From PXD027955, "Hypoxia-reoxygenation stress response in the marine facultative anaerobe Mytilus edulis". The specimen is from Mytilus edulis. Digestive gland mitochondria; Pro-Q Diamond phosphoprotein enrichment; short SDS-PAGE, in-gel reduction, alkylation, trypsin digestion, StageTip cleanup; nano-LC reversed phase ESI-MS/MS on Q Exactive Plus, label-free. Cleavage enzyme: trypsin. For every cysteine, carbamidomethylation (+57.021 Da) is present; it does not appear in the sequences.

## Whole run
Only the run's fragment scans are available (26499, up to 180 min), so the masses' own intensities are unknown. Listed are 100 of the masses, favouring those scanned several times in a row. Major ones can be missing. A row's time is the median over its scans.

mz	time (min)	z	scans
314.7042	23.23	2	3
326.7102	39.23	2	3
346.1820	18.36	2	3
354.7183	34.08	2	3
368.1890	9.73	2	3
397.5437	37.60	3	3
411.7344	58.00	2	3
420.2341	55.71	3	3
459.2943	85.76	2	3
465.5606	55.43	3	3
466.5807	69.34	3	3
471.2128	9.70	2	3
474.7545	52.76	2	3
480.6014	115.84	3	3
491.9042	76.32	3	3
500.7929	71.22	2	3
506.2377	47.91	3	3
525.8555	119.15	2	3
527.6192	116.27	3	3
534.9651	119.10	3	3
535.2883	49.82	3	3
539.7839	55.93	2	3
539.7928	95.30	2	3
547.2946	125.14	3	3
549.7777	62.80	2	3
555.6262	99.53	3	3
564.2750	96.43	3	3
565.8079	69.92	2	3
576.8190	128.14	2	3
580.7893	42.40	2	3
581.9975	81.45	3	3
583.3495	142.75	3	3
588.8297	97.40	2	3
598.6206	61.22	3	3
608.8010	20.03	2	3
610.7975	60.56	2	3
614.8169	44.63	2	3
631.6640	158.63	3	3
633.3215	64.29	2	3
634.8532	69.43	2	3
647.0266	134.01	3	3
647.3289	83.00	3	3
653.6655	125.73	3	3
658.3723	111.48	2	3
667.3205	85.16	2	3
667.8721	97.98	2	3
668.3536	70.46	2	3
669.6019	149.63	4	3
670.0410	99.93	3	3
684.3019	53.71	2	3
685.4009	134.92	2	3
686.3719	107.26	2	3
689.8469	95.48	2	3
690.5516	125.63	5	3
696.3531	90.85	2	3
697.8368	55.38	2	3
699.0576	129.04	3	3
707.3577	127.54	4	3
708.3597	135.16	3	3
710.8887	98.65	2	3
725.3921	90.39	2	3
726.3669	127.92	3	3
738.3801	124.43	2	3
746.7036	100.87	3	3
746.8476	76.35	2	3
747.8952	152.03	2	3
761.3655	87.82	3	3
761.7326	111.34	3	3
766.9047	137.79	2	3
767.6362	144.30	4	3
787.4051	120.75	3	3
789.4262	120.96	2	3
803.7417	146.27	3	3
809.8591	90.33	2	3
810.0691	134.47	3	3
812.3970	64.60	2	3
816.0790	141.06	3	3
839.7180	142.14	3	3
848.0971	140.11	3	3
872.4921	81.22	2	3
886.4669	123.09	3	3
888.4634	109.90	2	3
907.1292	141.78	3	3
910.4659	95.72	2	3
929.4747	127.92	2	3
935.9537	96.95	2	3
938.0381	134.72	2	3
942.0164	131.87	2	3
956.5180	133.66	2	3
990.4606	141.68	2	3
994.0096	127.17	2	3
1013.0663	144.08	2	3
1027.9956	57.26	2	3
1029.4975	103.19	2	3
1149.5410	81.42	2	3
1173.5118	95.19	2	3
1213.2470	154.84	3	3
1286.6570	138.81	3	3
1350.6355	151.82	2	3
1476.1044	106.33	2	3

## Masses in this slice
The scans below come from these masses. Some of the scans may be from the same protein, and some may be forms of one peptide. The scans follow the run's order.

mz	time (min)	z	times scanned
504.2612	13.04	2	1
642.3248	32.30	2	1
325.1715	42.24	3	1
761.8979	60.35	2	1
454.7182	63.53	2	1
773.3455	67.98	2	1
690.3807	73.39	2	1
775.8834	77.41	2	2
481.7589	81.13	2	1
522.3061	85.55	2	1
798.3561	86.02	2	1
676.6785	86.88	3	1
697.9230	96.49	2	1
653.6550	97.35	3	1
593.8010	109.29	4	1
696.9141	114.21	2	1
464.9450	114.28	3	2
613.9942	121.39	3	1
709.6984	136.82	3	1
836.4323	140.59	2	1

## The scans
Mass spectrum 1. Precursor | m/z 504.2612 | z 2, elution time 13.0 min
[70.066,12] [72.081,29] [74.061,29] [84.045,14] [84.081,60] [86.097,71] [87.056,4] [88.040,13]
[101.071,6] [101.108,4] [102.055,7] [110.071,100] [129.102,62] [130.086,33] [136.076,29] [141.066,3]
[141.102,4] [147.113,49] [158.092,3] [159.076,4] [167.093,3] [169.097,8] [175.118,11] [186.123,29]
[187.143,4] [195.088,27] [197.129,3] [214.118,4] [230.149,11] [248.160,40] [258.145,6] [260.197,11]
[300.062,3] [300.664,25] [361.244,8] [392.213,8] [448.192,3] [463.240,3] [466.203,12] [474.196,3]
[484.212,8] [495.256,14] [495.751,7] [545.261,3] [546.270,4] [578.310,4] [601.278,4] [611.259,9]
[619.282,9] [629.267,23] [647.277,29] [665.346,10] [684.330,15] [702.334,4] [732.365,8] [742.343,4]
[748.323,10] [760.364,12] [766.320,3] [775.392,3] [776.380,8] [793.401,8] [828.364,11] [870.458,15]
Fragment ions: y1 +K = 147.113, y2 +T = 248.160, y3 +I = 361.244, y8 = 870.458, b2 +HG = 195.088, b5 +TTS = 484.212, b6 +Y = 647.277, b7 +I = 760.364, y1-H2O = 129.102, y1-NH3 = 130.086, y2-H2O = 230.149, b5-H2O = 466.203, b6-H2O = 629.267, b7-H2O = 742.343, a2 = 167.093, a6 = 619.282, a7 = 732.365, precursor-H2O++ = 495.256, precursor-NH3++ = 495.751, GT-H2O internal = 141.066, GT internal = 159.076, immonium T = 74.061, immonium K-NH3 = 84.081, immonium L/I = 86.097, immonium K = 101.108, immonium H = 110.071, immonium Y = 136.076
Proposed peptide: HGTTSYITK
Probability correct: 0.99
Close rivals: none
Source protein: Phosphorylase b kinase regulatory subunit (MEDL_35946, A0A8S3SPC0)

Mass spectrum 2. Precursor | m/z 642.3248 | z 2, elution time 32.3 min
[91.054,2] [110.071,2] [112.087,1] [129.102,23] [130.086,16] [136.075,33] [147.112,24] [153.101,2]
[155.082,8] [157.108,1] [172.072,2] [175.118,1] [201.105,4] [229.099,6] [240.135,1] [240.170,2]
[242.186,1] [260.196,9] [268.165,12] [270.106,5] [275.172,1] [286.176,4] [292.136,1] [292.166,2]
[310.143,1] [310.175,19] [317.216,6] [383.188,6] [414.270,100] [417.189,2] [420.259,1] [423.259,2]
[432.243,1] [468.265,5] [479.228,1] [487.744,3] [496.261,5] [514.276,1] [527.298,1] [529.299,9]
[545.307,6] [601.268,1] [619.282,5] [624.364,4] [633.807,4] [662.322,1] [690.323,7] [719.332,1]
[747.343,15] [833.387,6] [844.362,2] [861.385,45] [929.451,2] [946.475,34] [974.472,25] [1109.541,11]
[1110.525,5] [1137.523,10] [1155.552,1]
Fragment ions: y1 +K = 147.112, y2 +Y = 310.175, y3 +L = 423.259, b3 +RME = 417.189, b5 +TT = 619.282, b5++ = 310.143, b6 +A = 690.323, b7 +G = 747.343, b8 +N = 861.385, b9 +L = 974.472, b9++ = 487.744, b10 +Y = 1137.523, y1-H2O = 129.102, y1-NH3 = 130.086, y2-H2O = 292.166, y10-H2O = 1109.541, y10-NH3 = 1110.525, b5-H2O = 601.268, b8-NH3 = 844.362, b9-NH3++ = 479.228, a6 = 662.322, a8 = 833.387, a9 = 946.475, precursor-NH3++ = 633.807, GN internal = 172.072, immonium R-NH3 = 112.087, immonium Y = 136.075
Proposed peptide: RMETTAGNLYK
Probability correct: 0.99
Close rivals: none
Source protein: Pyruvate dehydrogenase E1 component subunit alpha (MEDL_43508, A0A8S3THU1)

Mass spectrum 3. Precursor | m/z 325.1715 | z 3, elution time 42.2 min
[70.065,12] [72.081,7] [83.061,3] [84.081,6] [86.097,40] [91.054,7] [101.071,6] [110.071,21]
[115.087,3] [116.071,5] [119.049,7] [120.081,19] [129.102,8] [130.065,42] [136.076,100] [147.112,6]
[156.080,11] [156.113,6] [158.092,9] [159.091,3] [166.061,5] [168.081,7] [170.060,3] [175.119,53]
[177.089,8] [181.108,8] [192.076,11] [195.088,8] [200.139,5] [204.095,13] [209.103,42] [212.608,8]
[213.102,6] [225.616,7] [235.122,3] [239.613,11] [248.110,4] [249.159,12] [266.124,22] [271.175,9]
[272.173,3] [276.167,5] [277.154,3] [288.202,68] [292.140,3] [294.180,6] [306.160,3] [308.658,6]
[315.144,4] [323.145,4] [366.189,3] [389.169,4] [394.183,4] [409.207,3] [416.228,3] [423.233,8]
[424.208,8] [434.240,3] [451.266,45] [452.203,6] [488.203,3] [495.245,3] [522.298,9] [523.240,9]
Fragment ions: y1 +R = 175.119, y2 +I = 288.202, y3 +Y = 451.266, y4 +A = 522.298, b2 +AH = 209.103, b3 +G = 266.124, b4 +W = 452.203, b5 +A = 523.240, y1-NH3 = 158.092, y2-NH3 = 271.175, y3-NH3 = 434.240, b3-H2O = 248.110, a2 = 181.108, a4 = 424.208, a5 = 495.245, HG internal = 195.088, YI-CO internal = 249.159, YI internal = 277.154, GWA internal = 315.144, immonium L/I = 86.097, immonium H = 110.071, immonium Y = 136.076, immonium W = 159.091
Proposed peptide: AHGWAYIR
Probability correct: 0.99
Close rivals: none
Source protein: Pyruvate dehydrogenase E1 component subunit alpha (MEDL_43508, A0A8S3THU1)

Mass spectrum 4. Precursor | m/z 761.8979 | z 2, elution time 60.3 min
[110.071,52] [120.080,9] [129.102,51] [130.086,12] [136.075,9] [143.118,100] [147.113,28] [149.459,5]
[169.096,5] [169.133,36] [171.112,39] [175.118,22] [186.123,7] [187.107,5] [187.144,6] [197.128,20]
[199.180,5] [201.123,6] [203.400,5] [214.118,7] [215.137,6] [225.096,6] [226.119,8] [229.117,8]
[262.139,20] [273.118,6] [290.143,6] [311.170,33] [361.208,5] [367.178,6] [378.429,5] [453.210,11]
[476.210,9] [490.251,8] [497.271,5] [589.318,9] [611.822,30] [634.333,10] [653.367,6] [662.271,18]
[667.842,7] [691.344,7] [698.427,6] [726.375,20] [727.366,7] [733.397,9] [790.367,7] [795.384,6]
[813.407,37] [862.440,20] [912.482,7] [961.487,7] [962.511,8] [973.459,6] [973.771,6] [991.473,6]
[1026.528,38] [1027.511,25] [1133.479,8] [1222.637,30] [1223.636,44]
Fragment ions: none made
Proposed peptide: unknown

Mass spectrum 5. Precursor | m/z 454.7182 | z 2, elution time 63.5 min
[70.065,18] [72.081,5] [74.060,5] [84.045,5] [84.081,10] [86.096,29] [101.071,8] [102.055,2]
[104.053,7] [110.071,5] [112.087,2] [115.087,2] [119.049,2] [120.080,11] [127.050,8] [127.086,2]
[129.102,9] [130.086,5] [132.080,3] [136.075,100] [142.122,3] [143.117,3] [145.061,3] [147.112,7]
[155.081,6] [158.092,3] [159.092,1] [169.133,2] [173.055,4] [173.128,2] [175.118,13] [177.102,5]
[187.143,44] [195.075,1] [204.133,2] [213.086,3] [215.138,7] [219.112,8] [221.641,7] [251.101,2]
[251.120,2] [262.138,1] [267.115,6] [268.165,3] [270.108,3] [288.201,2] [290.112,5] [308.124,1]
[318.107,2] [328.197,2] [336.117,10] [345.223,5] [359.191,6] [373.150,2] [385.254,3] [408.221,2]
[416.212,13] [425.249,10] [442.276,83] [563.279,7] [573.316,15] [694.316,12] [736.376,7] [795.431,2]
Fragment ions: y1 +R = 175.118, y2 +L = 288.201, y3 +G = 345.223, y4 +P = 442.276, y4++ = 221.641, y5 +M = 573.316, y6 +Y = 736.376, b2 +GD = 173.055, b3 +Y = 336.117, y1-NH3 = 158.092, y3-NH3 = 328.197, y4-NH3 = 425.249, b3-H2O = 318.107, a2 = 145.061, a3 = 308.124, PG-CO internal = 127.086, PG internal = 155.081, PGL internal = 268.165, immonium P = 70.065, immonium L/I = 86.096, immonium M = 104.053, immonium R-NH3 = 112.087, immonium Y = 136.075
Proposed peptide: GDYMPGLR
Probability correct: 0.99
Close rivals: none
Source protein: Pyruvate dehydrogenase E1 component subunit alpha (MEDL_43508, A0A8S3THU1)

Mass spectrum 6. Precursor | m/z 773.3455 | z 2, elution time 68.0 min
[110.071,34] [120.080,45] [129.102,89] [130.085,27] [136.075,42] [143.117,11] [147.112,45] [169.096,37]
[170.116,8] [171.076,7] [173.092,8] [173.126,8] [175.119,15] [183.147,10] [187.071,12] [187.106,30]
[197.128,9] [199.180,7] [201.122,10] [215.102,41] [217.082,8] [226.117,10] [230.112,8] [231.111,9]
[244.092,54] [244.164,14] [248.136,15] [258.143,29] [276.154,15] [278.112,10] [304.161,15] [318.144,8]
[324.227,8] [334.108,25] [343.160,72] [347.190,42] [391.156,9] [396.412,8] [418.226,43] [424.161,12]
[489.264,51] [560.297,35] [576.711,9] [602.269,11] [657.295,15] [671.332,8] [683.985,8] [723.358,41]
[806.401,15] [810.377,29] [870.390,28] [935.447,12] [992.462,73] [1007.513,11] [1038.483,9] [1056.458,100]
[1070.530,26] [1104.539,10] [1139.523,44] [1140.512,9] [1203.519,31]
Fragment ions: y1 +K = 147.112, y2 +E = 276.154, y3 +A = 347.190, y4 +A = 418.226, y5 +A = 489.264, y6 +A = 560.297, y7 +Y = 723.358, y8 +M[+15.9949] = 870.390, y10 +GE = 1056.458, y11 +F = 1203.519, y11++ = 602.269, b2 +VD = 215.102, b3 +Q = 343.160, y1-H2O = 129.102, y1-NH3 = 130.085, y2-H2O = 258.143, y8-CH4SO = 806.401, y10-CH4SO = 992.462, y11-CH4SO = 1139.523, y12-H2O++ = 657.295, a2 = 187.106, GE internal = 187.071, DQ internal = 244.092, DQF internal = 391.156, immonium F = 120.080, immonium Y = 136.075
Proposed peptide: VDQFGEM[+15.9949]YAAAAEK
Probability correct: 0.99
Close rivals: none
Source protein: LanC-like protein 3 homolog,LanC-like protein 3 (MEDL_16932, A0A8S3R564)

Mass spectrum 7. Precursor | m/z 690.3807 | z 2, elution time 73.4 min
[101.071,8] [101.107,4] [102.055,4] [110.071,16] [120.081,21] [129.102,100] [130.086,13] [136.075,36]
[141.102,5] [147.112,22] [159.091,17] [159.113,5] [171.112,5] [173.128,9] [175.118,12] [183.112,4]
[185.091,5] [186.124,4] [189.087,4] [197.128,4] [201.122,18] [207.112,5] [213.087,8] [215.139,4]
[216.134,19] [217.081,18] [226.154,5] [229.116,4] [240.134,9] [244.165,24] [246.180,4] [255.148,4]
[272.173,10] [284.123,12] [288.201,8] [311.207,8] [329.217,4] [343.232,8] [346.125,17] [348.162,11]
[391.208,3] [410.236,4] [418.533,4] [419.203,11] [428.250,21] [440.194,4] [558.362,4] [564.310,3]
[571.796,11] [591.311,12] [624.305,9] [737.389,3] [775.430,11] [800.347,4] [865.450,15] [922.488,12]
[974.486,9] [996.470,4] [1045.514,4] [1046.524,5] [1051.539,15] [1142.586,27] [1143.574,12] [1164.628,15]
Fragment ions: y1 +K = 147.112, y2 +P = 244.165, y4 +PS = 428.250, y5 +Y = 591.311, y7 +AI = 775.430, y9 +EF = 1051.539, y10 +L = 1164.628, b2 +SK = 216.134, b3 +L = 329.217, y1-H2O = 129.102, y1-NH3 = 130.086, y2-H2O = 226.154, y4-H2O = 410.236, b3-H2O = 311.207, immonium K = 101.107, immonium E = 102.055, immonium F = 120.081, immonium Y = 136.075
Proposed peptide: SKLEFAIYPSPK
Probability correct: 0.99
Close rivals: none
Source protein: Tubulin alpha chain (MEDL_28900, A0A8S3S222)

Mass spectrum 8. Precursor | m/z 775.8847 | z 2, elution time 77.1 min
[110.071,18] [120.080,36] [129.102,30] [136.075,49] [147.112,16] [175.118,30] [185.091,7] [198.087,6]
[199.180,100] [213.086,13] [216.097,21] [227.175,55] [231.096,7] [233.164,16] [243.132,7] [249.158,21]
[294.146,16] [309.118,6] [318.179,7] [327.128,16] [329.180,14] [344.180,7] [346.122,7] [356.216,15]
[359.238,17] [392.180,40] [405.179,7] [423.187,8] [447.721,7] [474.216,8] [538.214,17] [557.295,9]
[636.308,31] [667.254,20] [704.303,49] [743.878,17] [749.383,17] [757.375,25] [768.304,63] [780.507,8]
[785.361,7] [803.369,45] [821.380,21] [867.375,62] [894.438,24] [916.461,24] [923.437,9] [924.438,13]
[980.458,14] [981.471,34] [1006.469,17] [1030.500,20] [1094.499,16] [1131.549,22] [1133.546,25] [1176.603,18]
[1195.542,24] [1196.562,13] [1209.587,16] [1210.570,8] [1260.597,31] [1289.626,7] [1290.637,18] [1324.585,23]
Fragment ions: y1 +K = 147.112, y2 +M[+15.9949] = 294.146, y3 +E = 423.187, y4 +D = 538.214, y5 +E = 667.254, y6 +T = 768.304, y7 +V = 867.375, y8 +L = 980.458, y9 +N = 1094.499, y10 +T = 1195.542, y11 +E = 1324.585, b2 +LL = 227.175, b3 +E = 356.216, y1-H2O = 129.102, y3-H2O = 405.179, y4-CH4SO = 474.216, y6-CH4SO = 704.303, y7-CH4SO = 803.369, y8-CH4SO = 916.461, y9-CH4SO = 1030.500, y10-CH4SO = 1131.549, a2 = 199.180, precursor-CH4SO++ = 743.878, TNL internal = 329.180, LET internal = 344.180, TED internal = 346.122
Proposed peptide: LLETNLVTEDEM[+15.9949]K
Probability correct: 0.99
Close rivals: none
Source protein: Pyruvate dehydrogenase E1 component subunit alpha (MEDL_43508, A0A8S3THU1)

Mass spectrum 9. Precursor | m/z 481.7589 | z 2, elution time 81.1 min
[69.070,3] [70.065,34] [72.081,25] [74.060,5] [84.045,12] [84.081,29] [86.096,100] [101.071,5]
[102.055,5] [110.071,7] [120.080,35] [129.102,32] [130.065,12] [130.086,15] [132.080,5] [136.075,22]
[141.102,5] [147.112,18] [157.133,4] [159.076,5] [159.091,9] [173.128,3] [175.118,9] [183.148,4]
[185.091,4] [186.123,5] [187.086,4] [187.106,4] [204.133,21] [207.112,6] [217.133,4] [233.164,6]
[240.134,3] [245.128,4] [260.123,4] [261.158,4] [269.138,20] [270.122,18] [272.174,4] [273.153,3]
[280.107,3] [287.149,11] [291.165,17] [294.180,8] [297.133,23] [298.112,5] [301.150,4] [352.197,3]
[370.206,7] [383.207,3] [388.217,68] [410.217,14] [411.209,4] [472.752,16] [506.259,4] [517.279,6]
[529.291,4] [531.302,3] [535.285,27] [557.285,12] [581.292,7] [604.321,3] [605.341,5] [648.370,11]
Fragment ions: y1 +K = 147.112, y2 +G = 204.133, y3 +S = 291.165, y4 +P = 388.217, y5 +F = 535.285, y6 +I = 648.370, y1-H2O = 129.102, y1-NH3 = 130.086, y2-H2O = 186.123, y2-NH3 = 187.106, y3-H2O = 273.153, y4-H2O = 370.206, y5-H2O = 517.279, b2-H2O = 297.133, b3-H2O = 410.217, b4-H2O = 557.285, a1 = 101.071, a2 = 287.149, precursor-H2O++ = 472.752, PS internal = 185.091, FP-CO internal = 217.133, IF-CO internal = 233.164, FP internal = 245.128, IF internal = 261.158, immonium P = 70.065, immonium Q-NH3 = 84.045, immonium K-NH3 = 84.081, immonium L/I = 86.096, immonium F = 120.080, immonium W = 159.091
Proposed peptide: QWIFPSGK
Probability correct: 0.99
Close rivals: none
Source protein: TNFRSF19 (MEDL_68545, A0A8S3VPP5)

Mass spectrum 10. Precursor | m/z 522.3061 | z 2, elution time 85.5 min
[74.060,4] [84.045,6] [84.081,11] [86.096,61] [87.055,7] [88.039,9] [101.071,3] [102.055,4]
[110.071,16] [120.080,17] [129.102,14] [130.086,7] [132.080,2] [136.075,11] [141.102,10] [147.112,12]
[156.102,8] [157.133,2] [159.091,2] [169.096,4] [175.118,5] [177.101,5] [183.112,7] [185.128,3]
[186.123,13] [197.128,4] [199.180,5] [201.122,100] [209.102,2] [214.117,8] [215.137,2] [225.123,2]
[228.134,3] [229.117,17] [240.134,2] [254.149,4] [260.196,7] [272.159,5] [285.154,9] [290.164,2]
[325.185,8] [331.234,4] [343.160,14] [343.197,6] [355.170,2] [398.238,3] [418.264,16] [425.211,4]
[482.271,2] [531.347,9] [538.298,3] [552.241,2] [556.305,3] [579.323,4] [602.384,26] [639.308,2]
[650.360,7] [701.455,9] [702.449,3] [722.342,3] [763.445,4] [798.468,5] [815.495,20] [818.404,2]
Fragment ions: y1 +K = 147.112, y2 +I = 260.196, y3 +A = 331.234, y4 +S = 418.264, y5 +I = 531.347, y6 +A = 602.384, y7 +V = 701.455, y8 +N = 815.495, b2 +DI = 229.117, b3 +N = 343.160, y1-H2O = 129.102, y1-NH3 = 130.086, y8-NH3 = 798.468, a1 = 88.039, a2 = 201.122, AI-CO internal = 157.133, AI internal = 185.128, NV-CO internal = 186.123, NV internal = 214.117, IN internal = 228.134, AIS-H2O internal = 254.149, AIS internal = 272.159, NVA internal = 285.154, AISA internal = 343.197, INVA internal = 398.238, immonium K-NH3 = 84.081, immonium L/I = 86.096, immonium N = 87.055
Proposed peptide: DINVAISAIK
Probability correct: 0.99
Close rivals: none
Source protein: Tubulin alpha chain (MEDL_28900, A0A8S3S222)

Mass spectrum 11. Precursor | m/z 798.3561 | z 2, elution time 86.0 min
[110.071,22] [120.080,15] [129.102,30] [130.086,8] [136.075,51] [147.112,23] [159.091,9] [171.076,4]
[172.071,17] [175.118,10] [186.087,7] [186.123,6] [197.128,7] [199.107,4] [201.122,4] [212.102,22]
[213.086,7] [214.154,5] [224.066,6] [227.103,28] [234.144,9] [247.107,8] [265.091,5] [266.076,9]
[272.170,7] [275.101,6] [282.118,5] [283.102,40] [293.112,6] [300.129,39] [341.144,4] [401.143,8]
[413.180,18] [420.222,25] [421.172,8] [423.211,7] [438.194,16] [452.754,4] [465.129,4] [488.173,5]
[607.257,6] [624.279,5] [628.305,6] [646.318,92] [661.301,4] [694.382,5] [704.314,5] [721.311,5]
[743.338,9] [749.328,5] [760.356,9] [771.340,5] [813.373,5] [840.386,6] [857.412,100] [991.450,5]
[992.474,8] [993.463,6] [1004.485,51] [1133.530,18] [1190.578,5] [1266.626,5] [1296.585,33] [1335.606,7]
Fragment ions: y1 +K = 147.112, y2 +S = 234.144, y3 +W = 420.222, y5 +PE = 646.318, y6 +N = 760.356, y7 +P = 857.412, y8 +F = 1004.485, y9 +E = 1133.530, y10 +Y = 1296.585, b2 +NG = 172.071, b3 +Q = 300.129, y1-H2O = 129.102, y1-NH3 = 130.086, y5-H2O = 628.305, y6-NH3 = 743.338, y7-NH3 = 840.386, y11-NH3++ = 704.314, b3-H2O = 282.118, b3-NH3 = 283.102, GQ internal = 186.087, PE-CO internal = 199.107, PN internal = 212.102, PE internal = 227.103, YE-H2O internal = 275.101, YE internal = 293.112, NPE internal = 341.144, PEW internal = 413.180, QYE internal = 421.172, PNPE internal = 438.194, PNPEW internal = 624.279, immonium F = 120.080, immonium Y = 136.075, immonium W = 159.091
Proposed peptide: NGQYEFPNPEWSK
Probability correct: 0.99
Close rivals: none
Source protein: non-specific serine/threonine protein kinase (MEDL_32996, A0A8S3SMZ9)

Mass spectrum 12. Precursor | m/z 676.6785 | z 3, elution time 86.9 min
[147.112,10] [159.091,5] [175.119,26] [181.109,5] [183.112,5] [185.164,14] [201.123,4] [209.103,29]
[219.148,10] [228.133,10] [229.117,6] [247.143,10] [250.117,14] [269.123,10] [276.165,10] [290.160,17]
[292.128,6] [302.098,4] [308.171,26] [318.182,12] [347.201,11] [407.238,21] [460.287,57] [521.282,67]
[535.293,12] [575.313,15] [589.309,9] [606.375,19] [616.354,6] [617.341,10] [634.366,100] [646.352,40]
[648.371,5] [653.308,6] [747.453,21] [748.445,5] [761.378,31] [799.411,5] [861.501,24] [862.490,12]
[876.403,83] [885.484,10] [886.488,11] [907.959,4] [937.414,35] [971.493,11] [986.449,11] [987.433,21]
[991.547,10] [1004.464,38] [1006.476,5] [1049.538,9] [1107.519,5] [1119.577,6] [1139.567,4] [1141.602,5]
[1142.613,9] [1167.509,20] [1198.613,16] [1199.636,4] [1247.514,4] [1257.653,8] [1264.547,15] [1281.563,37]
Fragment ions: y1 +R = 175.119, y2 +T = 276.165, y3 +A = 347.201, y4 +L = 460.287, y5 +D = 575.313, y6 +A = 646.352, y7 +D = 761.378, y8 +D = 876.403, y9 +Q = 1004.464, y11 +NY = 1281.563, b2 +HA = 209.103, b3 +V = 308.171, b4 +V = 407.238, b5 +N = 521.282, b6 +L = 634.366, b7 +I = 747.453, b8 +N = 861.501, y9-H2O = 986.449, y9-NH3 = 987.433, y11-NH3 = 1264.547, b3-H2O = 290.160, b6-H2O = 616.354, b6-NH3 = 617.341, a2 = 181.109, a6 = 606.375, DL-CO internal = 201.123, NL internal = 228.133, DL internal = 229.117, YQ internal = 292.128, DDA internal = 302.098
Proposed peptide: HAVVNLINYQDDADLATR
Probability correct: 0.99
Close rivals: none
Source protein: CTNNB1 (MEDL_30816, A0A8S3S9Q1)

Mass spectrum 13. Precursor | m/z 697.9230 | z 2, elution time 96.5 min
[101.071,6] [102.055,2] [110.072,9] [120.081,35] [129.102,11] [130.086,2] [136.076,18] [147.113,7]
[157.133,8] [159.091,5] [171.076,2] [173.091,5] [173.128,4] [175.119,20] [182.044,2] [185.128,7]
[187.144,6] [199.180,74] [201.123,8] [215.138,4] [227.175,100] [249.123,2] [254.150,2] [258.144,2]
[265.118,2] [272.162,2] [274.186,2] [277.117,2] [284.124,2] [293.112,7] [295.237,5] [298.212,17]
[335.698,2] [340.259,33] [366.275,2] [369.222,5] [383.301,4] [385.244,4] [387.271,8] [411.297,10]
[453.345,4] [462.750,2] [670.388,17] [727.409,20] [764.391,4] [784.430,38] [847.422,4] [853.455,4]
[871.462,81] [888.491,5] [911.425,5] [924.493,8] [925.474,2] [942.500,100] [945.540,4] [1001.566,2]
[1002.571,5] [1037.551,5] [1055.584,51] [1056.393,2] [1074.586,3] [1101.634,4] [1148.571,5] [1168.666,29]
Fragment ions: y1 +R = 175.119, y2 +V = 274.186, y3 +L = 387.271, y6 +PGE = 670.388, y7 +G = 727.409, y8 +G = 784.430, y9 +S = 871.462, y10 +A = 942.500, y11 +L = 1055.584, y12 +I = 1168.666, b2 +LI = 227.175, b3 +I = 340.259, b4 +L = 453.345, y9-H2O = 853.455, y10-H2O = 924.493, y10-NH3 = 925.474, y10-H2O++ = 462.750, a2 = 199.180, PGE internal = 284.124, ILA internal = 298.212, ILAS internal = 385.244, IILA internal = 411.297, immonium E = 102.055
Proposed peptide: LIILASGGPGELVR
Probability correct: 0.99
Close rivals: none
Source protein: CTNNB1 (MEDL_30816, A0A8S3S9Q1)
Looks chimeric with: AISTIM[+15.9949]VDEVFR, 2+, precursor 698.86. Ions: b2 = 185.128, b3 = 272.162, y6 = 764.391, b8 = 847.422, y7 = 911.425

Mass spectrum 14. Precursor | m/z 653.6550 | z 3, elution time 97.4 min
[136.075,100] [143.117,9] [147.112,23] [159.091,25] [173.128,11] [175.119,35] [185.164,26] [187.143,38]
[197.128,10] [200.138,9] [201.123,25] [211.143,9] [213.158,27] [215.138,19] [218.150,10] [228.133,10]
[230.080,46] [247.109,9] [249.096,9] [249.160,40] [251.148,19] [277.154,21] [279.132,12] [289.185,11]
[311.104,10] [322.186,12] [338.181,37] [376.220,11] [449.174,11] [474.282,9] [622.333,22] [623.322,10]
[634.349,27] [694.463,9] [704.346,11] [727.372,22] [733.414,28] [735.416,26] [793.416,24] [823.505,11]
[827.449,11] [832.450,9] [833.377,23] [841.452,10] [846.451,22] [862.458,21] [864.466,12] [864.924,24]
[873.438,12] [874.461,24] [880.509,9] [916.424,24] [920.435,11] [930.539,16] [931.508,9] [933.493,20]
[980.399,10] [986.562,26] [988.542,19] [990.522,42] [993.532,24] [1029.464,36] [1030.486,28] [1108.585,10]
Fragment ions: y1 +K = 147.112, y3++ +LI = 187.143, y6 +IAH = 694.463, y7 +E = 823.505, y8 +Y = 986.562, b2 +YM[+15.9949] = 311.104, b2-CH4SO = 247.109, immonium Y = 136.075
Proposed peptide: YM[+15.9949]FNSNQAYEIAHLIK with an M+1 precursor
Probability correct: 0.50
Close rivals: none of these (0.50)
Source protein: Uncharacterized protein (MEDL_41533, A0A8S3T428), if the peptide is right

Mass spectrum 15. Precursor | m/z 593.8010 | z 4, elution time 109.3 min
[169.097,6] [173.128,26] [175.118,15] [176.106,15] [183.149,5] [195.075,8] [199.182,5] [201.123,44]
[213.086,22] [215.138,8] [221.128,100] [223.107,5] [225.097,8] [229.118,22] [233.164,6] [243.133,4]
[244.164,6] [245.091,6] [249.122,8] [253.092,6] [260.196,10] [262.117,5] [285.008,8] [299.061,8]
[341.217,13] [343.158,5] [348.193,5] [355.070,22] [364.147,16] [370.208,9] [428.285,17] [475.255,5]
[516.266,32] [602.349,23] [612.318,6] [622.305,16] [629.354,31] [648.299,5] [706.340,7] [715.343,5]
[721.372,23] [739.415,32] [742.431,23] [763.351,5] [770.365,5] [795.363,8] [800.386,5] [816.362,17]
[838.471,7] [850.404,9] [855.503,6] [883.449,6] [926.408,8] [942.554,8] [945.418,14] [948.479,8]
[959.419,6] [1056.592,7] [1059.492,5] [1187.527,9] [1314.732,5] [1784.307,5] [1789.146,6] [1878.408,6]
Fragment ions: y2 +IK = 260.196, y4 +PA = 428.285, y6 +SS = 602.349, y7++ +H = 370.208, y8 +V = 838.471, y17++ = 948.479, b2 +TF = 249.122, b3 +D = 364.147, b10-H2O = 1187.527, a2 = 221.128, SSPA internal = 343.158
Proposed peptide: TFDILESHDFTEVVHSSPAIK
Probability correct: 0.90
Close rivals: none
Source protein: Uncharacterized protein (MEDL_41533, A0A8S3T428)

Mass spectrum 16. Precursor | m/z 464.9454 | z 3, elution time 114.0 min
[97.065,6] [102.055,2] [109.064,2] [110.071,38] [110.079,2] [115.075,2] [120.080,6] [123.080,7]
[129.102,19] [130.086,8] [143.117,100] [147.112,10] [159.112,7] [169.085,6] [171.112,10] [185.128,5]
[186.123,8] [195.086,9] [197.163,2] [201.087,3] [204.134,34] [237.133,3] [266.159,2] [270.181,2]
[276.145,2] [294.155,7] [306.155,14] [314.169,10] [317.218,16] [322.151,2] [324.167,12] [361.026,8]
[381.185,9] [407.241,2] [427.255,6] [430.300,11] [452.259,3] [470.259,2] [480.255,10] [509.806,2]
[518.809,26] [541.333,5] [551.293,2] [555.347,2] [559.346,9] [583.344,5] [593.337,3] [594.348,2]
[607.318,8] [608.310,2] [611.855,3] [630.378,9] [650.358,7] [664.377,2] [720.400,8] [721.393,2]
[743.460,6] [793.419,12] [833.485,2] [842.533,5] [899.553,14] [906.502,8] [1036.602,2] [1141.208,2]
Fragment ions: y1 +K = 147.112, y2 +G = 204.134, y3 +I = 317.218, y3++ = 159.112, y4 +L = 430.300, y5 +E = 559.346, y6 +A = 630.378, y7 +L = 743.460, y8 +V = 842.533, y9 +G = 899.553, y10 +H = 1036.602, y10++ = 518.809, y12++ +SV = 611.855, b2 +GI = 171.112, b6 = 551.293, b7 +V = 650.358, y1-H2O = 129.102, y1-NH3 = 130.086, y2-H2O = 186.123, y5-H2O = 541.333, y10-H2O++ = 509.806, a2 = 143.117, LA internal = 185.128, HG internal = 195.086, AE internal = 201.087, VH internal = 237.133, GVL internal = 270.181, VHG internal = 294.155, SVH-H2O internal = 306.155, LAE internal = 314.169, SVH internal = 324.167, SVHG internal = 381.185, HGVL internal = 407.241, LAEL internal = 427.255, immonium E = 102.055, immonium H = 110.071
Proposed peptide: GISVHGVLAELIGK
Probability correct: 0.99
Close rivals: none
Source protein: Pyruvate dehydrogenase E1 component subunit alpha (MEDL_43508, A0A8S3THU1)

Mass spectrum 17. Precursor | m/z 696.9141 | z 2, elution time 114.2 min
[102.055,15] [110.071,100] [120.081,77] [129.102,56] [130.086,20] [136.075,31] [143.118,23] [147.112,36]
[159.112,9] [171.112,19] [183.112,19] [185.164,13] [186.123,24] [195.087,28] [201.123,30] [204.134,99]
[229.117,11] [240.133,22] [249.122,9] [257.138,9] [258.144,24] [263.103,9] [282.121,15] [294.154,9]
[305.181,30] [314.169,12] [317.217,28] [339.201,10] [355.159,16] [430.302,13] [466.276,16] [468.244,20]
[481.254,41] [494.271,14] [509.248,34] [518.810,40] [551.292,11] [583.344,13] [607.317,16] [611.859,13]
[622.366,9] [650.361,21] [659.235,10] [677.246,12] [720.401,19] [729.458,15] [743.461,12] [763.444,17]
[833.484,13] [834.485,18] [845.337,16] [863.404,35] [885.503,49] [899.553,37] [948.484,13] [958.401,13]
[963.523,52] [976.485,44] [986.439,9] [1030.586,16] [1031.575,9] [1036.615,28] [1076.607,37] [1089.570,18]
Same neutral mass as scan 16, in a different charge state and at about the same time. Shared peaks include that scan's y2, y3, y4, y7, y9, y10, y10++ and y12++.
Fragment ions: y1 +K = 147.112, y2 +G = 204.134, y3 +I = 317.217, y4 +L = 430.302, y7 +LAE = 743.461, y9 +GV = 899.553, y10 +H = 1036.615, y10++ = 518.810, y12++ +SV = 611.859, b2 +GI = 171.112, b3 +S = 258.144, b5 +VH = 494.271, b6 +G = 551.292, b7 +V = 650.361, b8 +L = 763.444, b9 +A = 834.485, b10 +E = 963.523, b11 +L = 1076.607, y1-H2O = 129.102, y1-NH3 = 130.086, y2-H2O = 186.123, b3-H2O = 240.133, b4-H2O = 339.201, a2 = 143.118, a5 = 466.276, a7 = 622.366, IS-H2O internal = 183.112, HG internal = 195.087, IS internal = 201.123, VHG internal = 294.154, LAE internal = 314.169, immonium E = 102.055, immonium H = 110.071
Proposed peptide: GISVHGVLAELIGK
Probability correct: 0.99
Close rivals: none
Source protein: Pyruvate dehydrogenase E1 component subunit alpha (MEDL_43508, A0A8S3THU1)

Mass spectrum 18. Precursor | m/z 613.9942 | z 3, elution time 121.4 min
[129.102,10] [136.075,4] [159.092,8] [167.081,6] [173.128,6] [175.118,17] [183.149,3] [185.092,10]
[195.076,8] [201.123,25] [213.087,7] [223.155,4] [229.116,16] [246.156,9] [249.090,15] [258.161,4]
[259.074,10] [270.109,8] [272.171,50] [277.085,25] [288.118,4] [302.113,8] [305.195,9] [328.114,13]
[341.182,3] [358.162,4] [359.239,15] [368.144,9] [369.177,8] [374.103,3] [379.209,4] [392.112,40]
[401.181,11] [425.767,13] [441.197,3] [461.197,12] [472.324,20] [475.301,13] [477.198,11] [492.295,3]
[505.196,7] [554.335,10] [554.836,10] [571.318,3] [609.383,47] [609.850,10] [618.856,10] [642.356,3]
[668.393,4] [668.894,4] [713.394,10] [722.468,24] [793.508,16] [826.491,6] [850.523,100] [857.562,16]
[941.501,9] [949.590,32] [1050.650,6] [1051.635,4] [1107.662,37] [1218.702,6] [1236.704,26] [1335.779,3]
Fragment ions: y1 +R = 175.118, y2 +A = 246.156, y3 +L = 359.239, y4 +I = 472.324, y5 +H = 609.383, y5++ = 305.195, y6 +L = 722.468, y7 +A = 793.508, y8 +G = 850.523, y8++ = 425.767, y9 +V = 949.590, y9++ = 475.301, y10 +T = 1050.650, y11 +G = 1107.662, y11++ = 554.335, y12 +E = 1236.704, y12++ = 618.856, y13 +V = 1335.779, y13++ = 668.393, b2 +M[+15.9949]E = 277.085, b3 +D = 392.112, b4 +I = 505.196, y12-H2O = 1218.702, y12-H2O++ = 609.850, b2-CH4SO = 213.087, b2-H2O = 259.074, b3-CH4SO = 328.114, b3-H2O = 374.103, b4-CH4SO = 441.197, a2 = 249.090, a4 = 477.198, TV-CO internal = 173.128, TV internal = 201.123, DI internal = 229.116, EGT-H2O internal = 270.109, EGT internal = 288.118, EDI internal = 358.162, GALH internal = 379.209, y11++ isotope = 554.836, y13++ isotope = 668.894
Proposed peptide: M[+15.9949]EDIVEGTVGALHILAR
Probability correct: 0.99
Close rivals: none
Source protein: CTNNB1 (MEDL_30816, A0A8S3S9Q1)

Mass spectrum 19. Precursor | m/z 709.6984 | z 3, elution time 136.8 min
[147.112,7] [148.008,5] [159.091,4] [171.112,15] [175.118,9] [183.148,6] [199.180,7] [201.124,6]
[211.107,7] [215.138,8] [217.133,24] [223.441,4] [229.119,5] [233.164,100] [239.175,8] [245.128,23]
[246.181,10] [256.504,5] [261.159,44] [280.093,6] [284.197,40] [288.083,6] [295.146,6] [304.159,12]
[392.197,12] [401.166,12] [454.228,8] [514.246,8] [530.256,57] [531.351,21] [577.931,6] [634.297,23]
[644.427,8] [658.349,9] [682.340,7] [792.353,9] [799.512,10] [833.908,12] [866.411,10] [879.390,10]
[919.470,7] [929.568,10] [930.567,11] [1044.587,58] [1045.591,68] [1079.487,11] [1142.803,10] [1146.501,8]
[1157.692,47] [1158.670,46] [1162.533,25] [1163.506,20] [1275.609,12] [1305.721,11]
Fragment ions: y1 +R = 175.118, y2 +E = 304.159, y4 +PE = 530.256, y5 +K = 658.349, y7 +NF = 919.470, y8 +C = 1079.487, b2 +GL = 171.112, b3 +L = 284.197, y9-CH4SO = 1162.533, y10-CH4SO = 1275.609
Proposed peptide: GLLIPFFLM[+15.9949]CNFKPEER
Probability correct: 0.95
Close rivals: none
Source protein: SLC29A1_2_3 (MEDL_45621, A0A8S3THK0)

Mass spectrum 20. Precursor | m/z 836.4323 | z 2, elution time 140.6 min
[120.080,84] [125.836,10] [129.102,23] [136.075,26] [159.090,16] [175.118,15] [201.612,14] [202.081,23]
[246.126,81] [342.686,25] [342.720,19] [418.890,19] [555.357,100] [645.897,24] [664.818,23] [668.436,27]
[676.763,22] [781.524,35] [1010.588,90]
Fragment ions: none made
Proposed peptide: no peptide assigned

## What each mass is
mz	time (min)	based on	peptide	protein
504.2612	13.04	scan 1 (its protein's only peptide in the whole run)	HGTTSYITK	Phosphorylase b kinase regulatory subunit (A0A8S3SPC0) (rests on one peptide)
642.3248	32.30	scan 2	RMETTAGNLYK	Pyruvate dehydrogenase E1 component subunit alpha (A0A8S3THU1)
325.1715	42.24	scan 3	AHGWAYIR	Pyruvate dehydrogenase E1 component subunit alpha (A0A8S3THU1)
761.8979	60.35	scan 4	unknown	-
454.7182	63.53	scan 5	GDYMPGLR	Pyruvate dehydrogenase E1 component subunit alpha (A0A8S3THU1)
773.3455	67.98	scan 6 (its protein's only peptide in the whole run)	VDQFGEM[+15.9949]YAAAAEK	LanC-like protein 3 homolog,LanC-like protein 3 (A0A8S3R564) (rests on one peptide)
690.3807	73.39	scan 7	SKLEFAIYPSPK	Tubulin alpha chain (A0A8S3S222)
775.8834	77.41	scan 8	LLETNLVTEDEM[+15.9949]K	Pyruvate dehydrogenase E1 component subunit alpha (A0A8S3THU1)
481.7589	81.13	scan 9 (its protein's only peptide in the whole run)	QWIFPSGK	TNFRSF19 (A0A8S3VPP5) (rests on one peptide)
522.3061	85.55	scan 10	DINVAISAIK	Tubulin alpha chain (A0A8S3S222)
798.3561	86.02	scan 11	NGQYEFPNPEWSK	non-specific serine/threonine protein kinase (A0A8S3SMZ9)
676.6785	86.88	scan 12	HAVVNLINYQDDADLATR	CTNNB1 (A0A8S3S9Q1)
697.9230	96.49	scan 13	LIILASGGPGELVR	CTNNB1 (A0A8S3S9Q1)
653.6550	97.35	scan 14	YM[+15.9949]FNSNQAYEIAHLIK with an M+1 precursor (uncertain)	Uncharacterized protein (A0A8S3T428), if the peptide is right
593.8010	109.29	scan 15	TFDILESHDFTEVVHSSPAIK	Uncharacterized protein (A0A8S3T428)
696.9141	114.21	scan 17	GISVHGVLAELIGK	Pyruvate dehydrogenase E1 component subunit alpha (A0A8S3THU1)
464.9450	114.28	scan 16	GISVHGVLAELIGK	Pyruvate dehydrogenase E1 component subunit alpha (A0A8S3THU1)
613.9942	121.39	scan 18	M[+15.9949]EDIVEGTVGALHILAR	CTNNB1 (A0A8S3S9Q1)
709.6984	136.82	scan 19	GLLIPFFLM[+15.9949]CNFKPEER	SLC29A1_2_3 (A0A8S3THK0)
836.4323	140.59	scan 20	unknown	-

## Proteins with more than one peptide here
- Scans 2, 3, 5, 8, 16 and 17: 5 peptides of Pyruvate dehydrogenase E1 component subunit alpha (MEDL_43508, A0A8S3THU1). These scans cover residues 68-78, 115-136, 241-248 and 318-330 of its 384 residues.
- Scans 7 and 10: 2 peptides of Tubulin alpha chain (MEDL_28900, A0A8S3S222). These scans cover residues 150-161 and 312-321 of its 434 residues.
- Scans 12, 13 and 18: 3 peptides of CTNNB1 (MEDL_30816, A0A8S3S9Q1). These scans cover residues 15-32, 194-207 and 449-465 of its 686 residues.